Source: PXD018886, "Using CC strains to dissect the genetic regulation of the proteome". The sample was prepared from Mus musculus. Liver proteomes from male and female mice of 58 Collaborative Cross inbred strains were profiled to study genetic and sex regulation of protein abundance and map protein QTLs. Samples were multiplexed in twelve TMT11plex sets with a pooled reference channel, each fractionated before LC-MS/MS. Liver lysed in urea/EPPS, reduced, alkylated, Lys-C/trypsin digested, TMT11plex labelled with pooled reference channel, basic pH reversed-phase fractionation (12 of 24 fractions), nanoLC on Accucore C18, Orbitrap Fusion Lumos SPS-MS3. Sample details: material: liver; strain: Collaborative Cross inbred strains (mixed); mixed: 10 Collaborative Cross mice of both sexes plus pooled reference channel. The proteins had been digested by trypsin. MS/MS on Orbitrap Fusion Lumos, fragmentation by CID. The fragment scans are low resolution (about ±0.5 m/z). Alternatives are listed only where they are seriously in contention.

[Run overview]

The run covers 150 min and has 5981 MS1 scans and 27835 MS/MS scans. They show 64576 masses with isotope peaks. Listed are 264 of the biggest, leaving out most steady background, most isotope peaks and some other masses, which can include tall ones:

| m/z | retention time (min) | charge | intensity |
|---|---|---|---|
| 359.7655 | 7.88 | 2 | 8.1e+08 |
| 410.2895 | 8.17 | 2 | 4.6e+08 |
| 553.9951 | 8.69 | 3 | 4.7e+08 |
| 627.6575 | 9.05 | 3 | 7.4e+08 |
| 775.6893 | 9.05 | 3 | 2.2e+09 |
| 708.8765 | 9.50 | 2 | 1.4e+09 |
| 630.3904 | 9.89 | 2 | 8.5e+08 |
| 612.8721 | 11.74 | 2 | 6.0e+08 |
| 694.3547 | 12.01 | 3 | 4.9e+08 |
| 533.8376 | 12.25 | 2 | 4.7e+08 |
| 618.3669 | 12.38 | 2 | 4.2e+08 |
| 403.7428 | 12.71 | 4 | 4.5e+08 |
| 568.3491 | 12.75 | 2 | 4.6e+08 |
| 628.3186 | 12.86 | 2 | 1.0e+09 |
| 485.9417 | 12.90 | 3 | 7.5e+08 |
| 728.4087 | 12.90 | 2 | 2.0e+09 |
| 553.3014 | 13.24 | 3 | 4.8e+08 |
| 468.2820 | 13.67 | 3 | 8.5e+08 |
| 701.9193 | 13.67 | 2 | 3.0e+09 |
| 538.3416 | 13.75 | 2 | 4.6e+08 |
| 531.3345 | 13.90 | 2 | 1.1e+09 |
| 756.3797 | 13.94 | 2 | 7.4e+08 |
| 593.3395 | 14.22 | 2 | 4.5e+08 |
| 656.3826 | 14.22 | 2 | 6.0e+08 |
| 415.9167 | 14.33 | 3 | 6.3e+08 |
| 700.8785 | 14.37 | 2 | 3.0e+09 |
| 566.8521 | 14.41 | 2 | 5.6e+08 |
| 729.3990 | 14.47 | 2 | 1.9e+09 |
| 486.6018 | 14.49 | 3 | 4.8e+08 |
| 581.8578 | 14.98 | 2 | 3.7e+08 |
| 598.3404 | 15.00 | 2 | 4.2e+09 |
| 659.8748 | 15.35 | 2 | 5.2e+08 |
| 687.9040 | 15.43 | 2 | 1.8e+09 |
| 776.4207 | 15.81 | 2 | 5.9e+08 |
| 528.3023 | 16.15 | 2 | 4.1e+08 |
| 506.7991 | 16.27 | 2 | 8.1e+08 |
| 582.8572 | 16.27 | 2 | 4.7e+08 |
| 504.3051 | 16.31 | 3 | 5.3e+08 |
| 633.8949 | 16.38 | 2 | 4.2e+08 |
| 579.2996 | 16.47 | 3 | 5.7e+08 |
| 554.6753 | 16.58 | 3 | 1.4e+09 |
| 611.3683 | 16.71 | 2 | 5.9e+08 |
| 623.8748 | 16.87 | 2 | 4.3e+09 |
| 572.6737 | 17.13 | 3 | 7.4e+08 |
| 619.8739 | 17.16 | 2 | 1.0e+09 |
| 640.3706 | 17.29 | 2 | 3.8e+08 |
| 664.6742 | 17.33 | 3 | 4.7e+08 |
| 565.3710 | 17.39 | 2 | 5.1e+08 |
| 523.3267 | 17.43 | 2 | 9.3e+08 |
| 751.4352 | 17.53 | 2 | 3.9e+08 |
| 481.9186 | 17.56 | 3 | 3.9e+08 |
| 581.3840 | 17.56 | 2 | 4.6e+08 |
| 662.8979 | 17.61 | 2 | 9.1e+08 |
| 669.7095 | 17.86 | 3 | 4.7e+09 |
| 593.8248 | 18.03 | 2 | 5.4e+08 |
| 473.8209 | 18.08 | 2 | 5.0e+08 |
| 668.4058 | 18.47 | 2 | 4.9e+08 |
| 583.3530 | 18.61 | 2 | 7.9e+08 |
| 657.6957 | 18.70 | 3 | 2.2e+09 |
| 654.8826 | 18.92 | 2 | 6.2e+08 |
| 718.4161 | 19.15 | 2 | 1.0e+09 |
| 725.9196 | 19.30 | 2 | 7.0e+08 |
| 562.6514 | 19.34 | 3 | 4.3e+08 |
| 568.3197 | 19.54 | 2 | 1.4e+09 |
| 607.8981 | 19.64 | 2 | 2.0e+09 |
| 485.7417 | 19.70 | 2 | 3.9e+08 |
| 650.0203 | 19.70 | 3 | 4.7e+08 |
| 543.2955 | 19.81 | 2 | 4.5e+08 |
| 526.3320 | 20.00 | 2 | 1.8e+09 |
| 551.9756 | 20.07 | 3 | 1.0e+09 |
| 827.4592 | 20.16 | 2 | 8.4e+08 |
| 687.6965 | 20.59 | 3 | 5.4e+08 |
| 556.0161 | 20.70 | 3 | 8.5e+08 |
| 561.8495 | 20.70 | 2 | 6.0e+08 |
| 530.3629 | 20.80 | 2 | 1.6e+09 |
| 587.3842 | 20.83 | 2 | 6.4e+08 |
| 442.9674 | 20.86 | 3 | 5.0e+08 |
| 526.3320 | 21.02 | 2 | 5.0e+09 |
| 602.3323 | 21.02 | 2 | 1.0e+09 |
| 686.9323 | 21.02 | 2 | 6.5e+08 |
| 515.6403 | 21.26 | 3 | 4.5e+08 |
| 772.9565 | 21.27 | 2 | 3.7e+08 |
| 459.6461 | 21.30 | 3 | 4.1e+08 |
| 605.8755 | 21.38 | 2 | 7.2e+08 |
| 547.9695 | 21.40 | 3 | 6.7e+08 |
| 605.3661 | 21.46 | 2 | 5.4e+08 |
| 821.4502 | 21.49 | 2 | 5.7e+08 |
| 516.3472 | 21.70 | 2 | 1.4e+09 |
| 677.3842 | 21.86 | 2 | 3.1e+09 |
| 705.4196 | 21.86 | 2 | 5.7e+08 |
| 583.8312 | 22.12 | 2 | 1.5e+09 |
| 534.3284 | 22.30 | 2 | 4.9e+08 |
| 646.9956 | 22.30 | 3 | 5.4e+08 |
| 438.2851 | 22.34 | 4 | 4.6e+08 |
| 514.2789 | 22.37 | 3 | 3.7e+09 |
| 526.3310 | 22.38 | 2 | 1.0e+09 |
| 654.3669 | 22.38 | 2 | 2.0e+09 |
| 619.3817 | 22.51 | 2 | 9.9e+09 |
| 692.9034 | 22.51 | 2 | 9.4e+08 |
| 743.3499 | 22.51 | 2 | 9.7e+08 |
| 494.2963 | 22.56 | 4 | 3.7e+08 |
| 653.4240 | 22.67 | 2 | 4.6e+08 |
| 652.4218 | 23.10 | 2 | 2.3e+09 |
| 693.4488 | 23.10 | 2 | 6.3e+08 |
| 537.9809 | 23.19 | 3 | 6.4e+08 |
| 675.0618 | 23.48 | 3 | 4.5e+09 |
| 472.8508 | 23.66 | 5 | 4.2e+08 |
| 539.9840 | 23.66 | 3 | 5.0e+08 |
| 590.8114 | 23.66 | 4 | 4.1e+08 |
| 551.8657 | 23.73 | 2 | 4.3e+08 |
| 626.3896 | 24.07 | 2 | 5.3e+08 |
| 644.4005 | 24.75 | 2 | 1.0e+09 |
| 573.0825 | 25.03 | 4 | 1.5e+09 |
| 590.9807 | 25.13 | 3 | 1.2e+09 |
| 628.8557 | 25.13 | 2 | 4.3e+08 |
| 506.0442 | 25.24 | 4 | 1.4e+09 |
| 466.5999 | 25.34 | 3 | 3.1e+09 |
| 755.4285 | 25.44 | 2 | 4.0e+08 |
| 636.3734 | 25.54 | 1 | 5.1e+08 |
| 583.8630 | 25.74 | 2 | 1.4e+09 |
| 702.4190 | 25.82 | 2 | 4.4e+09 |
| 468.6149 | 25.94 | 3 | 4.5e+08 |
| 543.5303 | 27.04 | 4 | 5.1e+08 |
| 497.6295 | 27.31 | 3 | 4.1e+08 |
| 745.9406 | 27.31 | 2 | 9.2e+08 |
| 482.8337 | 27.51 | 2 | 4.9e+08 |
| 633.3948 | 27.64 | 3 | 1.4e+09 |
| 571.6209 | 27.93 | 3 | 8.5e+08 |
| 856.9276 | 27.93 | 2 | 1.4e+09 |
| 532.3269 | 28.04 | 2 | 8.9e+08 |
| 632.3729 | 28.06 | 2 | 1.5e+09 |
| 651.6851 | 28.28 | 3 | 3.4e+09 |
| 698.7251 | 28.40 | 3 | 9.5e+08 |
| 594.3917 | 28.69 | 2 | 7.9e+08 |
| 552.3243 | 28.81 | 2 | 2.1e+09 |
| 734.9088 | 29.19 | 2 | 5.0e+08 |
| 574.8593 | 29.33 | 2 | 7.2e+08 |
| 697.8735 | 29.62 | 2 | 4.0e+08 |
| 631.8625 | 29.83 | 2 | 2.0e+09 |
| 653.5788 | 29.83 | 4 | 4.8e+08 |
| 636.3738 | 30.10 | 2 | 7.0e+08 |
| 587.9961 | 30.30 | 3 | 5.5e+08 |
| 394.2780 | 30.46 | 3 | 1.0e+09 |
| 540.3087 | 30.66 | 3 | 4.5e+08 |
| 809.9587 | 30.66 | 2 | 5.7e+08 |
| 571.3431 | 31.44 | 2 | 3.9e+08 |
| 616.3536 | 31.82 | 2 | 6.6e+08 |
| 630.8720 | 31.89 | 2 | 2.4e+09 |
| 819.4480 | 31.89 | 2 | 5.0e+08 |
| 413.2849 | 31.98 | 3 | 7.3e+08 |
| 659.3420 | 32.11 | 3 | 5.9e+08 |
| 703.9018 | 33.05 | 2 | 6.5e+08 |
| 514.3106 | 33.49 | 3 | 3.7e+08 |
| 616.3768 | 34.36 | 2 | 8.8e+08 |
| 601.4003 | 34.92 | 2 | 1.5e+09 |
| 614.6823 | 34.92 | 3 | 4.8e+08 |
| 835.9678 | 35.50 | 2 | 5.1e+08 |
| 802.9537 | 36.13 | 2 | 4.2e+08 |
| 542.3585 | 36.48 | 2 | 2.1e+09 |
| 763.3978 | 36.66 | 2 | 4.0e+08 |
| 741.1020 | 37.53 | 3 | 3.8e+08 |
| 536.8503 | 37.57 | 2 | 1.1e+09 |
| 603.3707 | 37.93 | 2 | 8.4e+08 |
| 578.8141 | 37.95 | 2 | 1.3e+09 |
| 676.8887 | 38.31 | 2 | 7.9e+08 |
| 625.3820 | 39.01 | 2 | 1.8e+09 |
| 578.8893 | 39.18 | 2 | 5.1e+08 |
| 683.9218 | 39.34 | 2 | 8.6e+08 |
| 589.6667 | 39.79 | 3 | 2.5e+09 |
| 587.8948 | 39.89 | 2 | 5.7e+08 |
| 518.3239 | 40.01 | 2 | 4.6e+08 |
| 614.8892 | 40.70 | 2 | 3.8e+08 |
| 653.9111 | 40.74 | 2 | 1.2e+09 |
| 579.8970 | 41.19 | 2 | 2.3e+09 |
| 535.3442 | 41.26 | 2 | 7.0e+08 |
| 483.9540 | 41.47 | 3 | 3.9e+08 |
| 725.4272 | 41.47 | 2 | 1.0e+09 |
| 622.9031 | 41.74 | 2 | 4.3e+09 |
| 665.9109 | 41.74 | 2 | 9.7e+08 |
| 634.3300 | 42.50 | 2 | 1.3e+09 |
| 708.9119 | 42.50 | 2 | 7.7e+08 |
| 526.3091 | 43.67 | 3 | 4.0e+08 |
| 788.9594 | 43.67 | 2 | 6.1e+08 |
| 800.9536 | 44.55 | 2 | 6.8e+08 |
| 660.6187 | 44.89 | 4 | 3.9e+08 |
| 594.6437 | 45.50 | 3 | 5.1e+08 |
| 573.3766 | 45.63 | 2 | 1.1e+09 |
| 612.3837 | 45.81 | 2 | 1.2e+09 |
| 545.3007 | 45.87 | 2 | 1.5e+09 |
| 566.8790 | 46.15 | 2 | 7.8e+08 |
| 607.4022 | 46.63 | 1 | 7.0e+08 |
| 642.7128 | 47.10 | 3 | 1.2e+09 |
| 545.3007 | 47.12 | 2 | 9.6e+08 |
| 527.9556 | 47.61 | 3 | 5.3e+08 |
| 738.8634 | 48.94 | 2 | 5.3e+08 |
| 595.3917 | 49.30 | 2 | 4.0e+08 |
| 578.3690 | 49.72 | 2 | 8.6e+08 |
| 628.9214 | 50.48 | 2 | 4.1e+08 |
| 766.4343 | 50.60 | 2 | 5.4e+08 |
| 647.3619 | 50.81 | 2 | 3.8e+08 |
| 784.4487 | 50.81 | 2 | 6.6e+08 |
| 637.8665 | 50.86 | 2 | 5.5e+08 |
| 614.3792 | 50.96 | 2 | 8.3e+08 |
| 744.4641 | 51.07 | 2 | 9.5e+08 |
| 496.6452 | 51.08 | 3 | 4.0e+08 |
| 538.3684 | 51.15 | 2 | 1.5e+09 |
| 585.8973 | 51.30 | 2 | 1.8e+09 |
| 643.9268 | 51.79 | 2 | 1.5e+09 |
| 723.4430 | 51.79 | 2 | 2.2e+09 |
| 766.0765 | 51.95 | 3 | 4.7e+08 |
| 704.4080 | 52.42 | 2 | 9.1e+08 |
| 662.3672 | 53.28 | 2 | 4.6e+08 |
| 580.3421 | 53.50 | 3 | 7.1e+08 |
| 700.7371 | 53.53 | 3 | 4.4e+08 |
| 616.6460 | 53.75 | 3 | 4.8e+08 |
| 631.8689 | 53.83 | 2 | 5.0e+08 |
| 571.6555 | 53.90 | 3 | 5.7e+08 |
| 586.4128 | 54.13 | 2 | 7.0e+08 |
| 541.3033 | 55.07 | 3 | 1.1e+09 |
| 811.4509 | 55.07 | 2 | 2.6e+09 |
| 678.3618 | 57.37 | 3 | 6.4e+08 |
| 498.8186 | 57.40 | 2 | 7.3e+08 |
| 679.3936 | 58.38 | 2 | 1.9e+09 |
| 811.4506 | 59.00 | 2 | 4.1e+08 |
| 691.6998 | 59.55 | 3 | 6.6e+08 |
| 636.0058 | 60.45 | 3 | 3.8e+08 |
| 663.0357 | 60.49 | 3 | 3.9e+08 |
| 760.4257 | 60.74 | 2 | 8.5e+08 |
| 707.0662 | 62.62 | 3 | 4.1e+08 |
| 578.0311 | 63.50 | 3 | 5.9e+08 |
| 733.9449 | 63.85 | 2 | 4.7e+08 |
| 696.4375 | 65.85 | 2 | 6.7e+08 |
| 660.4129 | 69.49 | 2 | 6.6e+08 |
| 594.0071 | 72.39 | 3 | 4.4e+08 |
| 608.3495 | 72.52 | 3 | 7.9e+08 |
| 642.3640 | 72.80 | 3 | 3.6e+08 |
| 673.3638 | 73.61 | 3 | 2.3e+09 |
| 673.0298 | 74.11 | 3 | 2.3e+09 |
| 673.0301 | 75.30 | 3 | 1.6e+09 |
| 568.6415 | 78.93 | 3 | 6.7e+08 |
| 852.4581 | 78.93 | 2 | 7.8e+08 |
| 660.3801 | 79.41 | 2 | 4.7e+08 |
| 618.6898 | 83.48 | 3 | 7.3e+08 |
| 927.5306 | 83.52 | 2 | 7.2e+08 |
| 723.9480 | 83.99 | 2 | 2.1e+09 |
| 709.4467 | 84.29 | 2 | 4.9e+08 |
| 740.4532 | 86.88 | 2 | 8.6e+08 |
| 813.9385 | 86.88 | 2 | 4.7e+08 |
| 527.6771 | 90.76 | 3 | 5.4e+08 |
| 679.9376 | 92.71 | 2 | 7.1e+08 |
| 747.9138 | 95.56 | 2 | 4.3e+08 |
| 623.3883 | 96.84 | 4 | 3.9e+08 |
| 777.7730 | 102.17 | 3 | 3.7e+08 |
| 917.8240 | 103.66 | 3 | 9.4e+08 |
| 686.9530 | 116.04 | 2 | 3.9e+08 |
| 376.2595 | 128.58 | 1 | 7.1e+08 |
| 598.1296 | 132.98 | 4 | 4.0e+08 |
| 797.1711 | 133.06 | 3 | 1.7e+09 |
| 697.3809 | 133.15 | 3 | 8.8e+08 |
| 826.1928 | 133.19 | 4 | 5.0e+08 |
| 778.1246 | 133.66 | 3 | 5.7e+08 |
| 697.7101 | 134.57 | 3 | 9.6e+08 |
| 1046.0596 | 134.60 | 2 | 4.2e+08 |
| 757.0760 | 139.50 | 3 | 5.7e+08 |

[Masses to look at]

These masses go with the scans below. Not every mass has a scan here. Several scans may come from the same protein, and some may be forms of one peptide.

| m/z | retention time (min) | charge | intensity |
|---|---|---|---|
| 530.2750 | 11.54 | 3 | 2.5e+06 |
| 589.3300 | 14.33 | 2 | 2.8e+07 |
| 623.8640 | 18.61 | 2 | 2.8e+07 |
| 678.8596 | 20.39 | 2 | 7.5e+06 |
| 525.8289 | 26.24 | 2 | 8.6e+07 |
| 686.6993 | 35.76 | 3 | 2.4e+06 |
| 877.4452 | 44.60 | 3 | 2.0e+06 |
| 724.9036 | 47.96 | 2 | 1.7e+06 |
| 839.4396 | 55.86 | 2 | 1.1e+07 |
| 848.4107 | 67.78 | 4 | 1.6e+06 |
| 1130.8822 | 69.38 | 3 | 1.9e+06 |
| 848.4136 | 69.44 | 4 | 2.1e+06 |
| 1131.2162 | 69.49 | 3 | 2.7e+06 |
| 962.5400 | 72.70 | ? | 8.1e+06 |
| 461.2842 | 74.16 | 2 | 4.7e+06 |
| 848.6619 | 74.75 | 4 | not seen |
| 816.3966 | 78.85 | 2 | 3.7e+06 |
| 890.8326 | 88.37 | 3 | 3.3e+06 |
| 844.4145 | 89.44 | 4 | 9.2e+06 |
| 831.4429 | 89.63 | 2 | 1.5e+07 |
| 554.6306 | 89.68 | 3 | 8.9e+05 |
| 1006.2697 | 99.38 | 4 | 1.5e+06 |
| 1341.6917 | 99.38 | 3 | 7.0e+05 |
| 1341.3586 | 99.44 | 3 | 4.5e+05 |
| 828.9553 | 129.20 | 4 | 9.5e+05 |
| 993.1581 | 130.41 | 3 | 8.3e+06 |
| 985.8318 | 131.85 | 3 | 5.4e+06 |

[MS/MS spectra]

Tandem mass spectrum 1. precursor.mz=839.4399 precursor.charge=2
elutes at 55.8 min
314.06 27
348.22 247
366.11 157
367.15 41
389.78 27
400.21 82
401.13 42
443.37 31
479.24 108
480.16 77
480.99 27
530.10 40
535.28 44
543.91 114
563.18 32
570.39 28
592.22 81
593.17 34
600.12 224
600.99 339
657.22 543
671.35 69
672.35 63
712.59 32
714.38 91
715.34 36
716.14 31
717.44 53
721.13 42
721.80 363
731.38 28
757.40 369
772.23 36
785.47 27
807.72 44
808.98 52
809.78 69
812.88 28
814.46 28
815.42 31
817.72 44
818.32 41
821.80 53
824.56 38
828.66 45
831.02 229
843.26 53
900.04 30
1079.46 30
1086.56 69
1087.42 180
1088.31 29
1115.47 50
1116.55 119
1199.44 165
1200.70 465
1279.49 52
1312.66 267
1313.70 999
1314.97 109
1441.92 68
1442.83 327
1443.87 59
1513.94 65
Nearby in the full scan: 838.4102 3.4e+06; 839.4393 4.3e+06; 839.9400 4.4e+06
Best match: [TMT6plex]-AVAENQPFLIEAM[Oxidation]
Posterior probability: 99%
Competing matches: none
From: 2-oxoisovalerate dehydrogenase subunit alpha, mitochondrial (Bckdha, P50136)
Identified fragments: 366.11 -> y3; 479.24 -> y4; 592.22 -> y5; 400.21 -> b2; 600.12 -> b4; 714.38 -> b5; 1086.56 -> b8; 1199.44 -> b9; 1312.66 -> b10; 818.32 -> y7-H2O; 443.37 -> a3; 814.46 -> a6; 367.15 -> y3 M+1; 593.17 -> y5 M+1; 715.34 -> b5 M+1

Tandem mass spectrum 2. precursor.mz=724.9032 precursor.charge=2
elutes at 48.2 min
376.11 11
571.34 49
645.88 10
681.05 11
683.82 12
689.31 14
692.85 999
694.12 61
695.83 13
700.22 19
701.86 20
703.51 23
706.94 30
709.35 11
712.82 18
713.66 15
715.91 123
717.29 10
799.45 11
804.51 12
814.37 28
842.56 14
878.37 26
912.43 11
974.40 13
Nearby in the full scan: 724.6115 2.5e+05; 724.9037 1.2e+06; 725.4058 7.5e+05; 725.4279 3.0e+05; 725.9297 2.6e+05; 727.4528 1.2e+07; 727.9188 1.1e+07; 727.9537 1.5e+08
Best match: [TMT6plex]-LLDEVIQSM[Oxidation]R
Posterior probability: 90%
Competing matches: none
From: Exosome complex component RRP43 (Exosc8, Q9D753)
Identified fragments: 878.37 -> y7; 571.34 -> b3; 799.45 -> b5; 715.91 -> precursor-H2O²⁺

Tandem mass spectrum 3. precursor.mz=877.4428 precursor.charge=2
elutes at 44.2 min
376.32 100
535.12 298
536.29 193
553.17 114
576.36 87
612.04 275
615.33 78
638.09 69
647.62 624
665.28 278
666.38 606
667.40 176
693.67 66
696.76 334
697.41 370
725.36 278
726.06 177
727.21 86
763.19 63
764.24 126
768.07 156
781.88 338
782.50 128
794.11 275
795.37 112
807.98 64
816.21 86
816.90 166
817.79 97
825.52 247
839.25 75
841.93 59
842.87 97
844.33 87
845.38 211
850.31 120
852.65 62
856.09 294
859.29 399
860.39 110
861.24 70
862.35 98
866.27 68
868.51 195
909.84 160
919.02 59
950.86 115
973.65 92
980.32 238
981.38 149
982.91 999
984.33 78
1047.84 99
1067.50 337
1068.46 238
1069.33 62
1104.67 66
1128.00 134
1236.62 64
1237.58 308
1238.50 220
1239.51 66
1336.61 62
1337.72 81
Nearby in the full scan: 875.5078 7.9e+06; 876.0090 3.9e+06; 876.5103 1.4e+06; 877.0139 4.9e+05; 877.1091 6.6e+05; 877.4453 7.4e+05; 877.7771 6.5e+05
Best match: no confident match

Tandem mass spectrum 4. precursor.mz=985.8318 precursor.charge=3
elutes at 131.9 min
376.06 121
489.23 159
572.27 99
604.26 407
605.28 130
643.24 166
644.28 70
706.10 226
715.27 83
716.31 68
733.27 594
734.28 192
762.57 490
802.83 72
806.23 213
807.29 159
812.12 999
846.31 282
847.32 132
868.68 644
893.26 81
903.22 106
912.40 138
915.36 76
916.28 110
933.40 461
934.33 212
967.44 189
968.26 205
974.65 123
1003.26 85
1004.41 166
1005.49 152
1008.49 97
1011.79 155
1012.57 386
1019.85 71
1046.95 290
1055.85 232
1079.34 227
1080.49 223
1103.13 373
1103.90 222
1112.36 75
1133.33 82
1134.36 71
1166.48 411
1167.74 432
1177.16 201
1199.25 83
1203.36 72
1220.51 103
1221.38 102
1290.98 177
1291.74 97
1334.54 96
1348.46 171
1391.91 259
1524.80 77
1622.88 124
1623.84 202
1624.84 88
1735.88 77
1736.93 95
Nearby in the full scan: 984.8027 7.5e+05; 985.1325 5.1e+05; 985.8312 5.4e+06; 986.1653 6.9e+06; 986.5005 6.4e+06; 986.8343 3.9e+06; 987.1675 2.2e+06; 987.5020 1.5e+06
Best match: [TMT6plex]-DQVAYSDASPFLVLSEASLEDLNSR
Posterior probability: 99%
Competing matches: none
From: Mitochondrial amidoxime-reducing component 1 (Mtarc1, Q9CW42)
Identified fragments: 376.06 -> y3; 489.23 -> y4; 604.26 -> y5; 733.27 -> y6; 846.31 -> y7; 933.40 -> y8; 1004.41 -> y9; 1133.33 -> y10; 1220.51 -> y11; 974.65 -> y18²⁺; 572.27 -> b3; 643.24 -> b4; 806.23 -> b5; 893.26 -> b6; 1008.49 -> b7; 1079.34 -> b8; 1166.48 -> b9; 762.57 -> b12²⁺; 1622.88 -> b13; 812.12 -> b13²⁺; 1735.88 -> b14; 868.68 -> b14²⁺; 912.40 -> b15²⁺; 1055.85 -> b18²⁺; 1112.36 -> b19²⁺; 1290.98 -> b22²⁺; 715.27 -> y6-H2O; 915.36 -> y8-H2O; 916.28 -> y8-NH3; 1203.36 -> y11-NH3; 802.83 -> b13-H2O²⁺; 967.44 -> b16-H2O²⁺; 1103.13 -> b19-H2O²⁺; 1167.74 -> b20-H2O²⁺; 605.28 -> y5 M+1; 644.28 -> b4 M+1; 734.28 -> y6 M+1; 847.32 -> y7 M+1; 934.33 -> y8 M+1; 1134.36 -> y10 M+1; 1736.93 -> b14 M+1

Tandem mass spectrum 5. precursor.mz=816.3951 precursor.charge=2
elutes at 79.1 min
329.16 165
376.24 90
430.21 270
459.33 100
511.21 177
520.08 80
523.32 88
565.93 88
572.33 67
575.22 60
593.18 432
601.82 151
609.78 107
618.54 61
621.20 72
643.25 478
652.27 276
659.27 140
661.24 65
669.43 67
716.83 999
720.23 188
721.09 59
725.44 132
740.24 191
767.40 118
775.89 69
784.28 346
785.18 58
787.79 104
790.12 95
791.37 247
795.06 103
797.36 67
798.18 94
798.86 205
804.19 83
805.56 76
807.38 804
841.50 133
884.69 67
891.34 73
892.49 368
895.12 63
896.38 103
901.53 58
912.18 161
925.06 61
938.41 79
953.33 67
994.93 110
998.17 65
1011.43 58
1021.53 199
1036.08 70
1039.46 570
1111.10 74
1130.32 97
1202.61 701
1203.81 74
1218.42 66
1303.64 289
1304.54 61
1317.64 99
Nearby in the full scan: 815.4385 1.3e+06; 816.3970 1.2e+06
Best match: [TMT6plex]-VYEVATFYTM[Oxidation]Y
Posterior probability: 99%
Competing matches: none
From: NADH dehydrogenase [ubiquinone] flavoprotein 2, mitochondrial (Ndufv2, Q9D6J6)
Identified fragments: 430.21 -> y3; 593.18 -> y4; 740.24 -> y5; 841.50 -> y6; 912.18 -> y7; 1011.43 -> y8; 621.20 -> b3; 720.23 -> b4; 791.37 -> b5; 892.49 -> b6; 1039.46 -> b7; 1202.61 -> b8; 575.22 -> y4-H2O; 1021.53 -> b7-H2O; 329.16 -> b1 or y2; 1303.64 -> b9 or y10; 807.38 -> precursor-H2O²⁺; 721.09 -> b4 M+1

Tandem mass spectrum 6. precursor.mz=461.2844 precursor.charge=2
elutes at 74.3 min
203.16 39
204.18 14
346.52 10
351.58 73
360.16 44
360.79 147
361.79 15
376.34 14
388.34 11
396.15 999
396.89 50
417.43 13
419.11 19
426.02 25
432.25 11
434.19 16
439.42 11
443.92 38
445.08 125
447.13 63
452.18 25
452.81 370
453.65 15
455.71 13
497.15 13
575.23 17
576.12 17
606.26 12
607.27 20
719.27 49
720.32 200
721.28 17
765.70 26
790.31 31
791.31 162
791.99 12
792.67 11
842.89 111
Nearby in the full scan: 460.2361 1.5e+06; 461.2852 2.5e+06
Best match: [TMT6plex]-GFATLAL
Posterior probability: 75%
Competing matches: something else [25%]
From: Bile acid-CoA:amino acid N-acyltransferase (Baat, Q91X34) (or a close relative), if the peptide is right
Identified fragments: 203.16 -> y2; 719.27 -> b5; 790.31 -> b6; 452.18 -> precursor-H2O²⁺

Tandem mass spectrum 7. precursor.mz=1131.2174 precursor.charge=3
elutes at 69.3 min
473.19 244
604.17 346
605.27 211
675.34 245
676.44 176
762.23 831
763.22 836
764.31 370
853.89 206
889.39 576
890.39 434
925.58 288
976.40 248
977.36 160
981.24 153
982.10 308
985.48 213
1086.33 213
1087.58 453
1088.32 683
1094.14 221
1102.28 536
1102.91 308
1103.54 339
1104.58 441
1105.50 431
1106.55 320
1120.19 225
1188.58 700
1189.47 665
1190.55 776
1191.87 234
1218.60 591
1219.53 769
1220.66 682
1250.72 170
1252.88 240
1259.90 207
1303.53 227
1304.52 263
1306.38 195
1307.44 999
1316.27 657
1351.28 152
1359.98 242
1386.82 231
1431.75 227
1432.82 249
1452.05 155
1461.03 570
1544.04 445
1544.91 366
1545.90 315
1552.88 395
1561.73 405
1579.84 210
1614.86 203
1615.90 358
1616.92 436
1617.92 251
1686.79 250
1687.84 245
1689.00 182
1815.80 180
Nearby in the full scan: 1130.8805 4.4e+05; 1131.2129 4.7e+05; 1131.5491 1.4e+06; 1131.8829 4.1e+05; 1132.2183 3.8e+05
Best match: [TMT6plex]-SMLQSLSQNPDLAAQM[Oxidation]QN[Deamidated]PDTLSAMSNPR
Posterior probability: 45%
Competing matches: [TMT6plex]-SMLQSLSQNPDLAAQM[Oxidation]QNPDTLSAMSNPR picked at isotope +1 [30%]; [TMT6plex]-SMLQSLSQNPDLAAQM[Oxidation]QNPDTLSAMSN[Deamidated]PR [10%]; something else [15%]
Either deamidation, or the instrument picked a heavier isotope.
From: a variant or close relative of Ubiquilin-1 (Ubqln1, Q8R317)
Identified fragments for the leading candidate: 473.19 -> y4; 604.17 -> y5; 675.34 -> y6; 762.23 -> y7; 1188.58 -> y11; 1303.53 -> y12; 1431.75 -> y13; 853.89 -> y15²⁺; 1087.58 -> y20²⁺; 1104.58 -> b8; 1218.60 -> b9; 1614.86 -> b13; 1102.28 -> b18²⁺; 889.39 -> b6 or y16²⁺; 976.40 -> y9 or b7; 981.24 -> b16²⁺ or y18²⁺; 1432.82 -> y13 M+1

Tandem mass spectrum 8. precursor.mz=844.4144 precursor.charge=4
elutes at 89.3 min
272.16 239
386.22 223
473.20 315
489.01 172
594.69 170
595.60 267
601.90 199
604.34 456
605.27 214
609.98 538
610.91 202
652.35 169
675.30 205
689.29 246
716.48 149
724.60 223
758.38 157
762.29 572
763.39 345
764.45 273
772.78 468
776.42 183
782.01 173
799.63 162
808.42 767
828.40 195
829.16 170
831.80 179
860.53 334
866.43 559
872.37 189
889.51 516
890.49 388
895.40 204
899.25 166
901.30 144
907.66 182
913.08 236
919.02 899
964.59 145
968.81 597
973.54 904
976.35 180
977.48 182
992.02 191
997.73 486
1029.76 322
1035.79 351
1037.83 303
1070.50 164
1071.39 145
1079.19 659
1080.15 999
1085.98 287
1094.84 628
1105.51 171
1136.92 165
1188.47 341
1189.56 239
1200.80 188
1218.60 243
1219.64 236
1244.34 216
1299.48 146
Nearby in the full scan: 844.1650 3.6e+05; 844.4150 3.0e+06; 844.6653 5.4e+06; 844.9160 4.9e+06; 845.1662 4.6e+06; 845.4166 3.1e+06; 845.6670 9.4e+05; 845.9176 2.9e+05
Best match: [TMT6plex]-SMLQSLSQNPDLAAQMQNPDTLSAMSNPR
Posterior probability: 90%
Competing matches: none
From: a variant or close relative of Ubiquilin-1 (Ubqln1, Q8R317)
Identified fragments: 272.16 -> y2; 386.22 -> y3; 473.20 -> y4; 604.34 -> y5; 675.30 -> y6; 762.29 -> y7; 976.35 -> y9; 1188.47 -> y11; 1079.19 -> y20²⁺; 689.29 -> b4; 776.42 -> b5; 889.51 -> b6; 1218.60 -> b9; 758.38 -> b5-H2O; 489.01 -> y9²⁺ or b7²⁺; 605.27 -> y5 M+1; 763.39 -> y7 M+1; 1189.56 -> y11 M+1; 1219.64 -> b9 M+1

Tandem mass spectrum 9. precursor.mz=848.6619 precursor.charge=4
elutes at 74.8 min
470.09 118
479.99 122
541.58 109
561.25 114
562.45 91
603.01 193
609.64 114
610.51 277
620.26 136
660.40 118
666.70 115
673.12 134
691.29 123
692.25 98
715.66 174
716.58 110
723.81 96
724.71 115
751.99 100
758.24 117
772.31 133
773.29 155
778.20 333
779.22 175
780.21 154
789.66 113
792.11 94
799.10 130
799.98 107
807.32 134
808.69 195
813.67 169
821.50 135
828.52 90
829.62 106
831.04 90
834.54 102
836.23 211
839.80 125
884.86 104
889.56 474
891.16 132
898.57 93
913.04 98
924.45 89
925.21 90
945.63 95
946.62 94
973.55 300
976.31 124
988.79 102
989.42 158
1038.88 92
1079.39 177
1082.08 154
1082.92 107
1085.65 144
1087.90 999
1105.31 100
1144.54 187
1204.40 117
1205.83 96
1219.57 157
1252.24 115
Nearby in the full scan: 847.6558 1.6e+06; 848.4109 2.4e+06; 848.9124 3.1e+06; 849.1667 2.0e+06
Best match: [TMT6plex]-SMLQSLSQN[Deamidated]PDLAAQMQNPDTLSAM[Oxidation]SNPR
Posterior probability: 45%
Competing matches: [TMT6plex]-SMLQSLSQ[Deamidated]NPDLAAQMQNPDTLSAM[Oxidation]SNPR [25%]; [TMT6plex]-SMLQSLSQNPDLAAQMQNPDTLSAM[Oxidation]SNPR picked at isotope +1 [15%]; [TMT6plex]-SMLQSLSQNPDLAAQ[Deamidated]MQNPDTLSAM[Oxidation]SNPR [5%]
From: a variant or close relative of Ubiquilin-1 (Ubqln1, Q8R317)
Identified fragments for the leading candidate: 620.26 -> y5; 691.29 -> y6; 778.20 -> y7; 1204.40 -> y11; 789.66 -> y14²⁺; 924.45 -> y17²⁺; 1144.54 -> y21²⁺; 1252.24 -> y23²⁺; 561.25 -> b3; 889.56 -> b6; 1219.57 -> b9; 973.55 -> b16²⁺; 779.22 -> y7 M+1

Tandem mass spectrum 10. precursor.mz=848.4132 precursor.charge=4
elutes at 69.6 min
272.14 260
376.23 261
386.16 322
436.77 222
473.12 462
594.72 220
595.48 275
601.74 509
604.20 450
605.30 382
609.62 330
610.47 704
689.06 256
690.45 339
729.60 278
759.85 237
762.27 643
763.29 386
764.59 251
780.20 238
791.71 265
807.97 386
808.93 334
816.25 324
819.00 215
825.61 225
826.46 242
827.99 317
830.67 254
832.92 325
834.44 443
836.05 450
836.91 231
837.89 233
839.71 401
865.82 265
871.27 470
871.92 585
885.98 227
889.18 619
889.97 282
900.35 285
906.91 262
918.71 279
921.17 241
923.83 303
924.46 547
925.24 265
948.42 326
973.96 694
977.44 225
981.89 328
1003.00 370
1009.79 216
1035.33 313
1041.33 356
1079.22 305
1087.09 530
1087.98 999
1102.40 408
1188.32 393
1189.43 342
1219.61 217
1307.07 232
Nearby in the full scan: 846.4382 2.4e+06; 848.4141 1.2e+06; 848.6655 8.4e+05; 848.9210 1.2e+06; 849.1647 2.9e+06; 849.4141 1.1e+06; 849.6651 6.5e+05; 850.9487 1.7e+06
Relative to scan 8, this peptide measures about 16.00 Da heavier. Shared peaks include scan 8's y2, y3, y4, y5, y7 and y11. Shifted by that mass, divided by the ion's charge: scan 8's y20²⁺ to 1087.09.
Best match: [TMT6plex]-SMLQSLSQNPDLAAQM[Oxidation]QNPDTLSAMSNPR
Posterior probability: 90%
Competing matches: none
From: a variant or close relative of Ubiquilin-1 (Ubqln1, Q8R317)
Identified fragments: 272.14 -> y2; 386.16 -> y3; 473.12 -> y4; 604.20 -> y5; 762.27 -> y7; 1188.32 -> y11; 594.72 -> y11²⁺; 889.18 -> y16²⁺; 924.46 -> y17²⁺; 1087.09 -> y20²⁺; 1102.40 -> b18²⁺; 780.20 -> y14-H2O²⁺; 834.44 -> b14-H2O²⁺; 763.29 -> y7 M+1; 1189.43 -> y11 M+1

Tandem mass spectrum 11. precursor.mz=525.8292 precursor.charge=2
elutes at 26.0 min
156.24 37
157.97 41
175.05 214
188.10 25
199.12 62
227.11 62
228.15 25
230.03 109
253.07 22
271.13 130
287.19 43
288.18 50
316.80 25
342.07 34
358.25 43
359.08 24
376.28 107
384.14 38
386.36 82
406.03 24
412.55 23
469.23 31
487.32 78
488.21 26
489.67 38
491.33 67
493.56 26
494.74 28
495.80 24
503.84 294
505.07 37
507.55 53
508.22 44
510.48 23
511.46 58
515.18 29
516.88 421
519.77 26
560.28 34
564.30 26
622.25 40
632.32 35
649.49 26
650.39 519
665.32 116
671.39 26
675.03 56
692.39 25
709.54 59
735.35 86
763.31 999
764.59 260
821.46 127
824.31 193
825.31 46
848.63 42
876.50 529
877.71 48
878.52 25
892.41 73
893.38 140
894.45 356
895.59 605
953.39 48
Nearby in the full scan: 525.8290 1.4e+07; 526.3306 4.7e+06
Best match: [TMT6plex]-GVTYLLR
Posterior probability: 99%
Competing matches: none
From: Alpha-1B-glycoprotein (A1bg, Q19LI2)
Identified fragments: 175.05 -> y1; 288.18 -> y2; 564.30 -> y4; 665.32 -> y5; 764.59 -> y6; 287.19 -> b1; 386.36 -> b2; 487.32 -> b3; 650.39 -> b4; 763.31 -> b5; 876.50 -> b6; 271.13 -> y2-NH3; 469.23 -> b3-H2O; 632.32 -> b4-H2O; 358.25 -> a2; 735.35 -> a5; 516.88 -> precursor-H2O²⁺; 488.21 -> b3 M+1

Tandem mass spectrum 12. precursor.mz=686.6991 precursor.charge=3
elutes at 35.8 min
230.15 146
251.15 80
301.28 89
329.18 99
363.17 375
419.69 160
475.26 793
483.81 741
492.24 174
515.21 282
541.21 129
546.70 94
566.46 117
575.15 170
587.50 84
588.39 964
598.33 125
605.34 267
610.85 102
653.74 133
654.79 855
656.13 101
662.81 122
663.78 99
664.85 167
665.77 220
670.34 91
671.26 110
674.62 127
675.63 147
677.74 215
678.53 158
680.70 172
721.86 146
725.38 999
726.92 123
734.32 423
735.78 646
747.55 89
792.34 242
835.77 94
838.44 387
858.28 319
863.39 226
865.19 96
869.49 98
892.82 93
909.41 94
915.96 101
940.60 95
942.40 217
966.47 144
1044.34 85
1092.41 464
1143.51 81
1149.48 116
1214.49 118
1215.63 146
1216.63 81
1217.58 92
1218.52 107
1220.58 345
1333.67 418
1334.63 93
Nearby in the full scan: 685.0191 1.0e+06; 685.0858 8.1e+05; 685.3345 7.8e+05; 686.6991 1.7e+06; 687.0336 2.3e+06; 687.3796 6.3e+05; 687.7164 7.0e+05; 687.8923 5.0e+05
Best match: [TMT6plex]-VYLEENDGALHISNVR
Posterior probability: 99%
Competing matches: none
From: CD48 antigen (Cd48, Q18PH8)
Identified fragments: 475.26 -> y4; 588.39 -> y5; 725.38 -> y6; 363.17 -> y6²⁺; 838.44 -> y7; 419.69 -> y7²⁺; 909.41 -> y8; 966.47 -> y9; 483.81 -> y9²⁺; 541.21 -> y10²⁺; 598.33 -> y11²⁺; 662.81 -> y12²⁺; 329.18 -> b1; 492.24 -> b2; 605.34 -> b3; 734.32 -> b4; 863.39 -> b5; 1092.41 -> b7; 1149.48 -> b8; 575.15 -> b8²⁺; 1220.58 -> b9; 610.85 -> b9²⁺; 1333.67 -> b10; 735.78 -> b11²⁺; 792.34 -> b12²⁺; 835.77 -> b13²⁺; 892.82 -> b14²⁺; 942.40 -> b15²⁺; 566.46 -> b8-H2O²⁺; 301.28 -> a1; 680.70 -> precursor-H2O³⁺; 1334.63 -> b10 M+1

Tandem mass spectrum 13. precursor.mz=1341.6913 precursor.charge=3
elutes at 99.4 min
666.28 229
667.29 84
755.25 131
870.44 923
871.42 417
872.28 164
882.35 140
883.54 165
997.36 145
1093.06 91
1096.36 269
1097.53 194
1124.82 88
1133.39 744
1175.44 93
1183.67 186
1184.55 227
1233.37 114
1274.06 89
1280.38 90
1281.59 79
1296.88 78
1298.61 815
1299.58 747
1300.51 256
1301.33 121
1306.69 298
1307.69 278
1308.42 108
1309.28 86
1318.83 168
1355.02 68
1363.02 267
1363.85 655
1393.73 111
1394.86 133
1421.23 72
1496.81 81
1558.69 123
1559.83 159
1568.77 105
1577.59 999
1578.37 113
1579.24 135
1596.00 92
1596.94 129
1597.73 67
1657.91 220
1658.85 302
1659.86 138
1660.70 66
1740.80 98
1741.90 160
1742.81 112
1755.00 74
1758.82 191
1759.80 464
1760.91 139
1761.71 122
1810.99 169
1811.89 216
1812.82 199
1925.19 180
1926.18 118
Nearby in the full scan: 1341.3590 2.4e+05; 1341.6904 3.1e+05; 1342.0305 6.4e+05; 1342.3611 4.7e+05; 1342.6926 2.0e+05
Best match: [TMT6plex]-GIQNIDPESDPYVTPGSVLGGTTTSPIVDTDHQLLR picked at isotope +1
Posterior probability: 65%
Competing matches: [TMT6plex]-GIQNIDPESDPYVTPGSVLGGTTTSPIVDTDHQ[Deamidated]LLR [25%]; something else [10%]
Either deamidation, or the instrument picked a heavier isotope.
From: Trinucleotide repeat-containing gene 6B protein (Tnrc6b, Q8BKI2)
Identified fragments for the leading candidate: 666.28 -> y5; 882.35 -> y7; 997.36 -> y8; 1306.69 -> y11; 1393.73 -> y12; 1596.00 -> y14; 1810.99 -> y17; 1363.02 -> y26²⁺; 755.25 -> b5; 870.44 -> b6; 1183.67 -> b9; 1298.61 -> b10; 1558.69 -> b12; 1657.91 -> b13; 1758.82 -> b14; 1740.80 -> b14-H2O; 1741.90 -> b14-NH3; 1096.36 -> y9 or b8; 1811.89 -> y34²⁺ or b33²⁺; 667.29 -> y5 M+1; 871.42 -> b6 M+1; 1299.58 -> b10 M+1; 1307.69 -> y11 M+1; 1742.81 -> b14-NH3 M+1

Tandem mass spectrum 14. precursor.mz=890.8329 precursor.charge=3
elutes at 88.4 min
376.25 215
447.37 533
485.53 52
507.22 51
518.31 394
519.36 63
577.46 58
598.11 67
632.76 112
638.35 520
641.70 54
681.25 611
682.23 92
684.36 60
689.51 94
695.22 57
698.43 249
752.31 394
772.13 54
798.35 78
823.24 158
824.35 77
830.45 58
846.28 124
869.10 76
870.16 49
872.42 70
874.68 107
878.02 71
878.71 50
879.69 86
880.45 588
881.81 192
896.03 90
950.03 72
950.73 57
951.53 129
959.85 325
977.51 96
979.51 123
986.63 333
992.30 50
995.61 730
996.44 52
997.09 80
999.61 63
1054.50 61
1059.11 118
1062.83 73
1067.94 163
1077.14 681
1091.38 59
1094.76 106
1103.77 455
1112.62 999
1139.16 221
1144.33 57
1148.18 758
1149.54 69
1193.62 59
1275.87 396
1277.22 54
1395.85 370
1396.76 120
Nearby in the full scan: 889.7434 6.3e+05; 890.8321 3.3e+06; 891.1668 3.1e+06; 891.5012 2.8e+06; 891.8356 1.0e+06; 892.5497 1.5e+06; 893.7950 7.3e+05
Best match: HFVTISSPLATQIPQAVGAAYAAK[TMT6plex]
Posterior probability: 99%
Competing matches: none
From: 2-oxoisovalerate dehydrogenase subunit alpha, mitochondrial (Bckdha, P50136)
Identified fragments: 376.25 -> y1; 447.37 -> y2; 518.31 -> y3; 681.25 -> y4; 752.31 -> y5; 823.24 -> y6; 880.45 -> y7; 979.51 -> y8; 1275.87 -> y11; 638.35 -> y11²⁺; 950.03 -> y17²⁺; 1144.33 -> y21²⁺; 1193.62 -> y22²⁺; 598.11 -> b5; 641.70 -> b12²⁺; 1395.85 -> b13; 698.43 -> b13²⁺; 846.28 -> b16²⁺; 896.03 -> b17²⁺; 959.85 -> b19²⁺; 995.61 -> b20²⁺; 1077.14 -> b21²⁺; 1112.62 -> b22²⁺; 1148.18 -> b23²⁺; 632.76 -> b12-H2O²⁺; 689.51 -> b13-H2O²⁺; 986.63 -> b20-H2O²⁺; 1067.94 -> b21-H2O²⁺; 1103.77 -> b22-H2O²⁺; 1139.16 -> b23-H2O²⁺; 519.36 -> y3 M+1; 682.23 -> y4 M+1; 824.35 -> y6 M+1; 1396.76 -> b13 M+1

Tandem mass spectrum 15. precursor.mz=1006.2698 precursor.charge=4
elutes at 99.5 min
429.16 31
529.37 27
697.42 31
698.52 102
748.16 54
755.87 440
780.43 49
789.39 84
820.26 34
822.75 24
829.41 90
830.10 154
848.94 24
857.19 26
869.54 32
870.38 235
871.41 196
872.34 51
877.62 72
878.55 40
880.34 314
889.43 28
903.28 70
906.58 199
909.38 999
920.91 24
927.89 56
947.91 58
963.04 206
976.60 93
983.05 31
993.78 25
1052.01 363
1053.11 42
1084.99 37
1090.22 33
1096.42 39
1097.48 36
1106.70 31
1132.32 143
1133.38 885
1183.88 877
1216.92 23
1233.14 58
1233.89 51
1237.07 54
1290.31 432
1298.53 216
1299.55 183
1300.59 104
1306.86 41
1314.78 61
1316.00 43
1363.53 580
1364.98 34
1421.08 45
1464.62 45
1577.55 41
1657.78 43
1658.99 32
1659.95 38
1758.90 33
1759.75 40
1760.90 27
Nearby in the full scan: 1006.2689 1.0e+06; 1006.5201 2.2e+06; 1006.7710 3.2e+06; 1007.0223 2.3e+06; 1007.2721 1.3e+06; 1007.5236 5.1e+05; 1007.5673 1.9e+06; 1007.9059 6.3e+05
Best match: [TMT6plex]-GIQNIDPESDPYVTPGSVLGGTTTSPIVDTDHQLLR
Posterior probability: 90%
Competing matches: none
From: Trinucleotide repeat-containing gene 6B protein (Tnrc6b, Q8BKI2)
Identified fragments: 529.37 -> y4; 1306.86 -> y11; 697.42 -> y12²⁺; 748.16 -> y13²⁺; 877.62 -> y16²⁺; 1132.32 -> y22²⁺; 755.87 -> y22³⁺; 789.39 -> y23³⁺; 976.60 -> y28³⁺; 1052.01 -> y30³⁺; 870.38 -> b6; 1298.53 -> b10; 1657.78 -> b13; 829.41 -> b13²⁺; 1758.90 -> b14; 880.34 -> b14²⁺; 1106.70 -> b19²⁺; 1299.55 -> b10 M+1; 1759.75 -> b14 M+1

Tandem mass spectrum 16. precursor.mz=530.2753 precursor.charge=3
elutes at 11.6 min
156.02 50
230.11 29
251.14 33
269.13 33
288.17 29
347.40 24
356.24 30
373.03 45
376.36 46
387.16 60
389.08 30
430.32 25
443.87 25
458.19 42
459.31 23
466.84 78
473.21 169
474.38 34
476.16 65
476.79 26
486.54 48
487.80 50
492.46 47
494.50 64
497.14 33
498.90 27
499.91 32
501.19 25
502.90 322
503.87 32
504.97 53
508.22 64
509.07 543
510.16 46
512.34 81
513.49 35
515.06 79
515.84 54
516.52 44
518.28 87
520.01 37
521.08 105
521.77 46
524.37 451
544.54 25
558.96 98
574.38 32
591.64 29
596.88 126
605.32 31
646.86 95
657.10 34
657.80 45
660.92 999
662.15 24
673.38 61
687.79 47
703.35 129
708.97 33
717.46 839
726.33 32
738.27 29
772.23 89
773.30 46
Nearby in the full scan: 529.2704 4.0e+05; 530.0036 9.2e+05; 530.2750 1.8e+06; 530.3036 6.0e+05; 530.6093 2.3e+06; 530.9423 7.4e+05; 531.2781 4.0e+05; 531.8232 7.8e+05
Best match: [TMT6plex]-RDVMNSPYQIH
Posterior probability: 90%
Competing matches: none
From: Bile acid-CoA:amino acid N-acyltransferase (Baat, Q91X34)
Identified fragments: 156.02 -> y1; 269.13 -> y2; 596.88 -> b8²⁺; 660.92 -> b9²⁺; 717.46 -> b10²⁺; 473.21 -> a2; 703.35 -> a4; 524.37 -> precursor-H2O³⁺

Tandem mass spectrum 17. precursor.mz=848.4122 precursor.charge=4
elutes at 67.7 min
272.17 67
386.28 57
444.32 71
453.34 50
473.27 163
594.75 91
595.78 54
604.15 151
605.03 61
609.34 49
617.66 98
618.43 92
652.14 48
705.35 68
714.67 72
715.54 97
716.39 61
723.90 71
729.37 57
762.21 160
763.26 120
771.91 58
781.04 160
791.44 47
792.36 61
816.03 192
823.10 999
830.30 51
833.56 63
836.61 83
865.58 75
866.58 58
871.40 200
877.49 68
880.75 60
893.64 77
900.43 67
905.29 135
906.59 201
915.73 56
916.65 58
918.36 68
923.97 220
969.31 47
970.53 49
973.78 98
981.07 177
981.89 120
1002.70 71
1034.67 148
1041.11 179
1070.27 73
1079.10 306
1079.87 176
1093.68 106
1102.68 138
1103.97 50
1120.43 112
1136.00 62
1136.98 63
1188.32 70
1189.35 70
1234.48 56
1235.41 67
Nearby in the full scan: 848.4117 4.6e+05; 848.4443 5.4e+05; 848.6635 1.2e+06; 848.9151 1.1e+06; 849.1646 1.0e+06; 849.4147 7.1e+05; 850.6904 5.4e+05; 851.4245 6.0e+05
Same precursor as scan 10, but 2 min earlier. A modification may sit on another residue here, which would move the fragments between the two sites. Recurring here: that scan's y2, y4, y5, y7 and y11²⁺.
Best match: [TMT6plex]-SM[Oxidation]LQSLSQNPDLAAQMQNPDTLSAMSNPR
Posterior probability: 99%
Competing matches: none
From: a variant or close relative of Ubiquilin-1 (Ubqln1, Q8R317)
Identified fragments: 272.17 -> y2; 473.27 -> y4; 604.15 -> y5; 762.21 -> y7; 594.75 -> y11²⁺; 880.75 -> y16²⁺; 1079.10 -> y20²⁺; 1136.00 -> y21²⁺; 705.35 -> b4; 792.36 -> b5; 905.29 -> b6; 1120.43 -> b8; 1234.48 -> b9; 617.66 -> b9²⁺; 816.03 -> b13²⁺; 981.07 -> b16²⁺; 906.59 -> b15-H2O²⁺; 605.03 -> y5 M+1

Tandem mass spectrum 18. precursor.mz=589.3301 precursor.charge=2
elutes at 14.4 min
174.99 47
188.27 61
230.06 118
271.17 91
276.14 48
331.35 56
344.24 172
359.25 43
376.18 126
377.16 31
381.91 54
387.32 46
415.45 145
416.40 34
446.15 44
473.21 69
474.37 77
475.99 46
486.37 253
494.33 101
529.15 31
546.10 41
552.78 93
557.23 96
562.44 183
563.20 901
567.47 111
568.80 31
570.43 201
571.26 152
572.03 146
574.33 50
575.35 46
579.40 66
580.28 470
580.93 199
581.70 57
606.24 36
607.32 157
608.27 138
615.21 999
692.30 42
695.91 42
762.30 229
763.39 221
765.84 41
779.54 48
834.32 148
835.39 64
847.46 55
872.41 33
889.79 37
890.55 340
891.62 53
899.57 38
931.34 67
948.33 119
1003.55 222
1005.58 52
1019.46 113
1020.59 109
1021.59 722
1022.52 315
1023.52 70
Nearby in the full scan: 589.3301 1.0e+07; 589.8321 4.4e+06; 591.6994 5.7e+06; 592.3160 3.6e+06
Best match: [TMT6plex]-NAAEFQLR
Posterior probability: 99%
Competing matches: none
From: Alpha-1B-glycoprotein (A1bg, Q19LI2)
Identified fragments: 174.99 -> y1; 563.20 -> y4; 692.30 -> y5; 834.32 -> y7; 344.24 -> b1; 415.45 -> b2; 486.37 -> b3; 615.21 -> b4; 762.30 -> b5; 890.55 -> b6; 1003.55 -> b7; 271.17 -> y2-NH3; 872.41 -> b6-H2O; 387.32 -> a2; 580.28 -> precursor-H2O²⁺; 835.39 -> y7 M+1; 891.62 -> b6 M+1

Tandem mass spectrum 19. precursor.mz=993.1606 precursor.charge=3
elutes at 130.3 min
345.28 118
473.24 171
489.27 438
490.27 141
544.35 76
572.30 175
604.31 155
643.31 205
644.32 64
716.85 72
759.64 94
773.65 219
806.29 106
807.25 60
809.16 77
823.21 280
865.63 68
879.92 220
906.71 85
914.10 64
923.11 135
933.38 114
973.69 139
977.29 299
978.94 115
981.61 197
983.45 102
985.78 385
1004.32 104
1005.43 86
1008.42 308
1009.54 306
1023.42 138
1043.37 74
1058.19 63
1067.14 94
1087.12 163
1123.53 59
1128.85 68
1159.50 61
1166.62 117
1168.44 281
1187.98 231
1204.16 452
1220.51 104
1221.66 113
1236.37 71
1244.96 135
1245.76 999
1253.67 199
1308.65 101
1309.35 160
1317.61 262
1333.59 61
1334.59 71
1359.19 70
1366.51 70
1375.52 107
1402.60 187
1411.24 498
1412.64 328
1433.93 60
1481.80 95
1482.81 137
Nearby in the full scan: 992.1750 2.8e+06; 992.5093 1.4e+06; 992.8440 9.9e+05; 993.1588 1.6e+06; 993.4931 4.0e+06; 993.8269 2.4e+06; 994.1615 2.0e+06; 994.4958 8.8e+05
Best match: no peptide assigned

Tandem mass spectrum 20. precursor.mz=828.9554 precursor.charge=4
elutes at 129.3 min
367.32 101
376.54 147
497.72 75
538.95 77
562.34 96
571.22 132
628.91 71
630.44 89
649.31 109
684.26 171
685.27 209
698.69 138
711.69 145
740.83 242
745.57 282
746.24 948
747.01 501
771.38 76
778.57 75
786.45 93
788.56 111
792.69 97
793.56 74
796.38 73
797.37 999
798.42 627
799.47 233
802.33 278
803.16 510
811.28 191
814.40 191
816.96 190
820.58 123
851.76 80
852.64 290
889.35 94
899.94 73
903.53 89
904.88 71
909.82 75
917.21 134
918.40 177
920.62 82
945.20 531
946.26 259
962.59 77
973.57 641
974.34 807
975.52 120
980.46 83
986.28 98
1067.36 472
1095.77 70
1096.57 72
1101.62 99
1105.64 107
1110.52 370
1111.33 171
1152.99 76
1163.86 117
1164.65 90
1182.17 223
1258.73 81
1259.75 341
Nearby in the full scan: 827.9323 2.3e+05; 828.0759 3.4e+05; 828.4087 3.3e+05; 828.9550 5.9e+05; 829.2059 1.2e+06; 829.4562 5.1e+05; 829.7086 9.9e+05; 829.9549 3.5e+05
Best match: [TMT6plex]-MPILIPSLSWGGEVIPHAAAQEHSWK[TMT6plex]
Posterior probability: 99%
Competing matches: none
From: Bile acid-CoA:amino acid N-acyltransferase (Baat, Q91X34)
Identified fragments: 562.34 -> y2; 649.31 -> y3; 786.45 -> y4; 628.91 -> y9²⁺; 746.24 -> y11²⁺; 802.33 -> y12²⁺; 851.76 -> y13²⁺; 945.20 -> y15²⁺; 630.44 -> y15³⁺; 973.57 -> y16²⁺; 1110.52 -> y18²⁺; 1258.73 -> y21²⁺; 571.22 -> b3; 684.26 -> b4; 797.37 -> b5; 1096.57 -> y7-H2O; 798.42 -> b5 M+1

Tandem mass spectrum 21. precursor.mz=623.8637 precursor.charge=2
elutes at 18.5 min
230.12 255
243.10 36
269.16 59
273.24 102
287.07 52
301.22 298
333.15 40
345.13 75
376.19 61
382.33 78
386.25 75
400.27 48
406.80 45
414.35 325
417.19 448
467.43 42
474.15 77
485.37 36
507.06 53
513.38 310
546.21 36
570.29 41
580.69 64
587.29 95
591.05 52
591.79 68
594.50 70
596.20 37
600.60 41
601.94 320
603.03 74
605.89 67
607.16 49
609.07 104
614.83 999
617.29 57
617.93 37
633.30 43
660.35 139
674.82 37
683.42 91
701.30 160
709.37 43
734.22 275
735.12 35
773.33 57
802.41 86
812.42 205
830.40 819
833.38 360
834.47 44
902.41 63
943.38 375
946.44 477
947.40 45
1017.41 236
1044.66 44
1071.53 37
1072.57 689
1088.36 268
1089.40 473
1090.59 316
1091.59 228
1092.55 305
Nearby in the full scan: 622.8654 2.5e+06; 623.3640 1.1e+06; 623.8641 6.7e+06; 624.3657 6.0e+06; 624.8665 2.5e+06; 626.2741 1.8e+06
Best match: [TMT6plex]-ALVTSELER
Posterior probability: 99%
Competing matches: none
From: Protein FAM136A (Fam136a, Q9CR98)
Identified fragments: 417.19 -> y3; 546.21 -> y4; 633.30 -> y5; 734.22 -> y6; 833.38 -> y7; 946.44 -> y8; 301.22 -> b1; 414.35 -> b2; 513.38 -> b3; 701.30 -> b5; 830.40 -> b6; 943.38 -> b7; 1072.57 -> b8; 287.07 -> y2-NH3; 400.27 -> y3-NH3; 596.20 -> b4-H2O; 683.42 -> b5-H2O; 812.42 -> b6-H2O; 273.24 -> a1; 386.25 -> a2; 485.37 -> a3; 802.41 -> a6; 614.83 -> precursor-H2O²⁺; 735.12 -> y6 M+1; 834.47 -> y7 M+1; 947.40 -> y8 M+1

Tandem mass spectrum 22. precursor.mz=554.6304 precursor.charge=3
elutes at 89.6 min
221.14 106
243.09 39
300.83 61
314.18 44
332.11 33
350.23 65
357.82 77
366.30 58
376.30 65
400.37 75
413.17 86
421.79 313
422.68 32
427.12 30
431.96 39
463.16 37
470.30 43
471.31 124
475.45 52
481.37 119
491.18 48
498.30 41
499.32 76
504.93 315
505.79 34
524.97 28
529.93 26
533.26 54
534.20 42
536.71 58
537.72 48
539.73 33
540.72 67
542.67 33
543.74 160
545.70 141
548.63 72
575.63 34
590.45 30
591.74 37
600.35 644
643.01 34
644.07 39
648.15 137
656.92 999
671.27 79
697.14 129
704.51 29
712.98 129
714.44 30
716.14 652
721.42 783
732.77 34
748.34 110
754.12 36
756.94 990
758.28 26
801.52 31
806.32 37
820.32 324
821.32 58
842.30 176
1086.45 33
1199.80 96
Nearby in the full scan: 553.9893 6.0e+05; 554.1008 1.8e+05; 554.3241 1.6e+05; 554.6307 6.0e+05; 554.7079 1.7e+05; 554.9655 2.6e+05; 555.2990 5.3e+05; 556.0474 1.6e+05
Relative to scan 1, the neutral mass is about 16.00 Da lighter. The peaks in common include that scan's b2, b5, b8 and b9. Shifted by that mass: that scan's y3 to 350.23, y4 to 463.16.
Best match: [TMT6plex]-AVAENQPFLIEAM
Posterior probability: 99%
Competing matches: none
From: 2-oxoisovalerate dehydrogenase subunit alpha, mitochondrial (Bckdha, P50136)
Identified fragments: 221.14 -> y2; 350.23 -> y3; 463.16 -> y4; 820.32 -> y7; 400.37 -> b2; 471.31 -> b3; 714.44 -> b5; 842.30 -> b6; 421.79 -> b6²⁺; 470.30 -> b7²⁺; 1086.45 -> b8; 543.74 -> b8²⁺; 1199.80 -> b9; 656.92 -> b10²⁺; 721.42 -> b11²⁺; 756.94 -> b12²⁺; 332.11 -> y3-H2O; 648.15 -> b10-H2O²⁺; 413.17 -> b6-H2O²⁺ or b6-NH3²⁺; 600.35 -> b4 or b9²⁺; 748.34 -> b12-H2O²⁺ or b12-NH3²⁺; 821.32 -> y7 M+1

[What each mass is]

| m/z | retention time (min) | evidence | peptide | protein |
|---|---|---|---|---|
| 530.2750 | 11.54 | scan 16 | [TMT6plex]-RDVMNSPYQIH | Baat |
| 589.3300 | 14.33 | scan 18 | [TMT6plex]-NAAEFQLR | A1bg |
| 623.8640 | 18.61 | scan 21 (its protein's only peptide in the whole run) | [TMT6plex]-ALVTSELER | Fam136a (rests on one peptide) |
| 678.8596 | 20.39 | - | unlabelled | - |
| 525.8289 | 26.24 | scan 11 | [TMT6plex]-GVTYLLR | A1bg |
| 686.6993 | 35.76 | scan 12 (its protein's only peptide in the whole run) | [TMT6plex]-VYLEENDGALHISNVR | Cd48 (rests on one peptide) |
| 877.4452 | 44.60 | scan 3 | unlabelled | - |
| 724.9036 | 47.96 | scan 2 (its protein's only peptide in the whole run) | [TMT6plex]-LLDEVIQSM[Oxidation]R | Exosc8 (rests on one peptide) |
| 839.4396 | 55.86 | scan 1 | [TMT6plex]-AVAENQPFLIEAM[Oxidation] | Bckdha |
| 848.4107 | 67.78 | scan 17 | [TMT6plex]-SM[Oxidation]LQSLSQNPDLAAQMQNPDTLSAMSNPR | a variant or close relative of Ubqln1 |
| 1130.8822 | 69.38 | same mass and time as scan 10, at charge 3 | [TMT6plex]-SMLQSLSQNPDLAAQM[Oxidation]QNPDTLSAMSNPR | a variant or close relative of Ubqln1 |
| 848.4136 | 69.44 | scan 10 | [TMT6plex]-SMLQSLSQNPDLAAQM[Oxidation]QNPDTLSAMSNPR | a variant or close relative of Ubqln1 |
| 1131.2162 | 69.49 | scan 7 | [TMT6plex]-SMLQSLSQNPDLAAQM[Oxidation]QN[Deamidated]PDTLSAMSNPR (uncertain) | a variant or close relative of Ubqln1 |
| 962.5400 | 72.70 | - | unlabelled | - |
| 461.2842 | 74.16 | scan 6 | [TMT6plex]-GFATLAL (uncertain) | Baat (or a close relative), if the peptide is right |
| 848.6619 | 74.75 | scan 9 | [TMT6plex]-SMLQSLSQN[Deamidated]PDLAAQMQNPDTLSAM[Oxidation]SNPR (modification uncertain) | a variant or close relative of Ubqln1 |
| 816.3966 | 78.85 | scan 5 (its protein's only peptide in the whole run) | [TMT6plex]-VYEVATFYTM[Oxidation]Y | Ndufv2 (rests on one peptide) |
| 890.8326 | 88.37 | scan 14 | HFVTISSPLATQIPQAVGAAYAAK[TMT6plex] | Bckdha |
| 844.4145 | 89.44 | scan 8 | [TMT6plex]-SMLQSLSQNPDLAAQMQNPDTLSAMSNPR | a variant or close relative of Ubqln1 |
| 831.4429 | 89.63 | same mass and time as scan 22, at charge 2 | [TMT6plex]-AVAENQPFLIEAM | Bckdha |
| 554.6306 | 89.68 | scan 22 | [TMT6plex]-AVAENQPFLIEAM | Bckdha |
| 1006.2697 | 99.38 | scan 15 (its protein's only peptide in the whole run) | [TMT6plex]-GIQNIDPESDPYVTPGSVLGGTTTSPIVDTDHQLLR | Tnrc6b (rests on one peptide) |
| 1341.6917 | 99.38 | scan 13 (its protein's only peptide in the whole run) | [TMT6plex]-GIQNIDPESDPYVTPGSVLGGTTTSPIVDTDHQLLR picked at isotope +1 (uncertain) | Tnrc6b (rests on one peptide) |
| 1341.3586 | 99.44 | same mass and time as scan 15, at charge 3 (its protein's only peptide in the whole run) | [TMT6plex]-GIQNIDPESDPYVTPGSVLGGTTTSPIVDTDHQLLR | Tnrc6b (rests on one peptide) |
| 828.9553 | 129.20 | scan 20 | [TMT6plex]-MPILIPSLSWGGEVIPHAAAQEHSWK[TMT6plex] | Baat |
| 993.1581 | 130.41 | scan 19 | unlabelled | - |
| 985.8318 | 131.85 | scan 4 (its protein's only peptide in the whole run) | [TMT6plex]-DQVAYSDASPFLVLSEASLEDLNSR | Mtarc1 (rests on one peptide) |

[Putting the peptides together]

- Scans 1, 14 and 22: 2 peptides of 2-oxoisovalerate dehydrogenase subunit alpha, mitochondrial (Bckdha, P50136). These scans cover residues 198-221 and 314-326 of its 442 residues.
- Scans 11 and 18: 2 peptides of Alpha-1B-glycoprotein (A1bg, Q19LI2). These scans cover residues 159-165 and 250-257 of its 512 residues.
- Scans 16 and 20: 2 peptides of Bile acid-CoA:amino acid N-acyltransferase (Baat, Q91X34). These scans cover residues 94-104 and 377-402 of its 420 residues. Scan 6 may belong here too.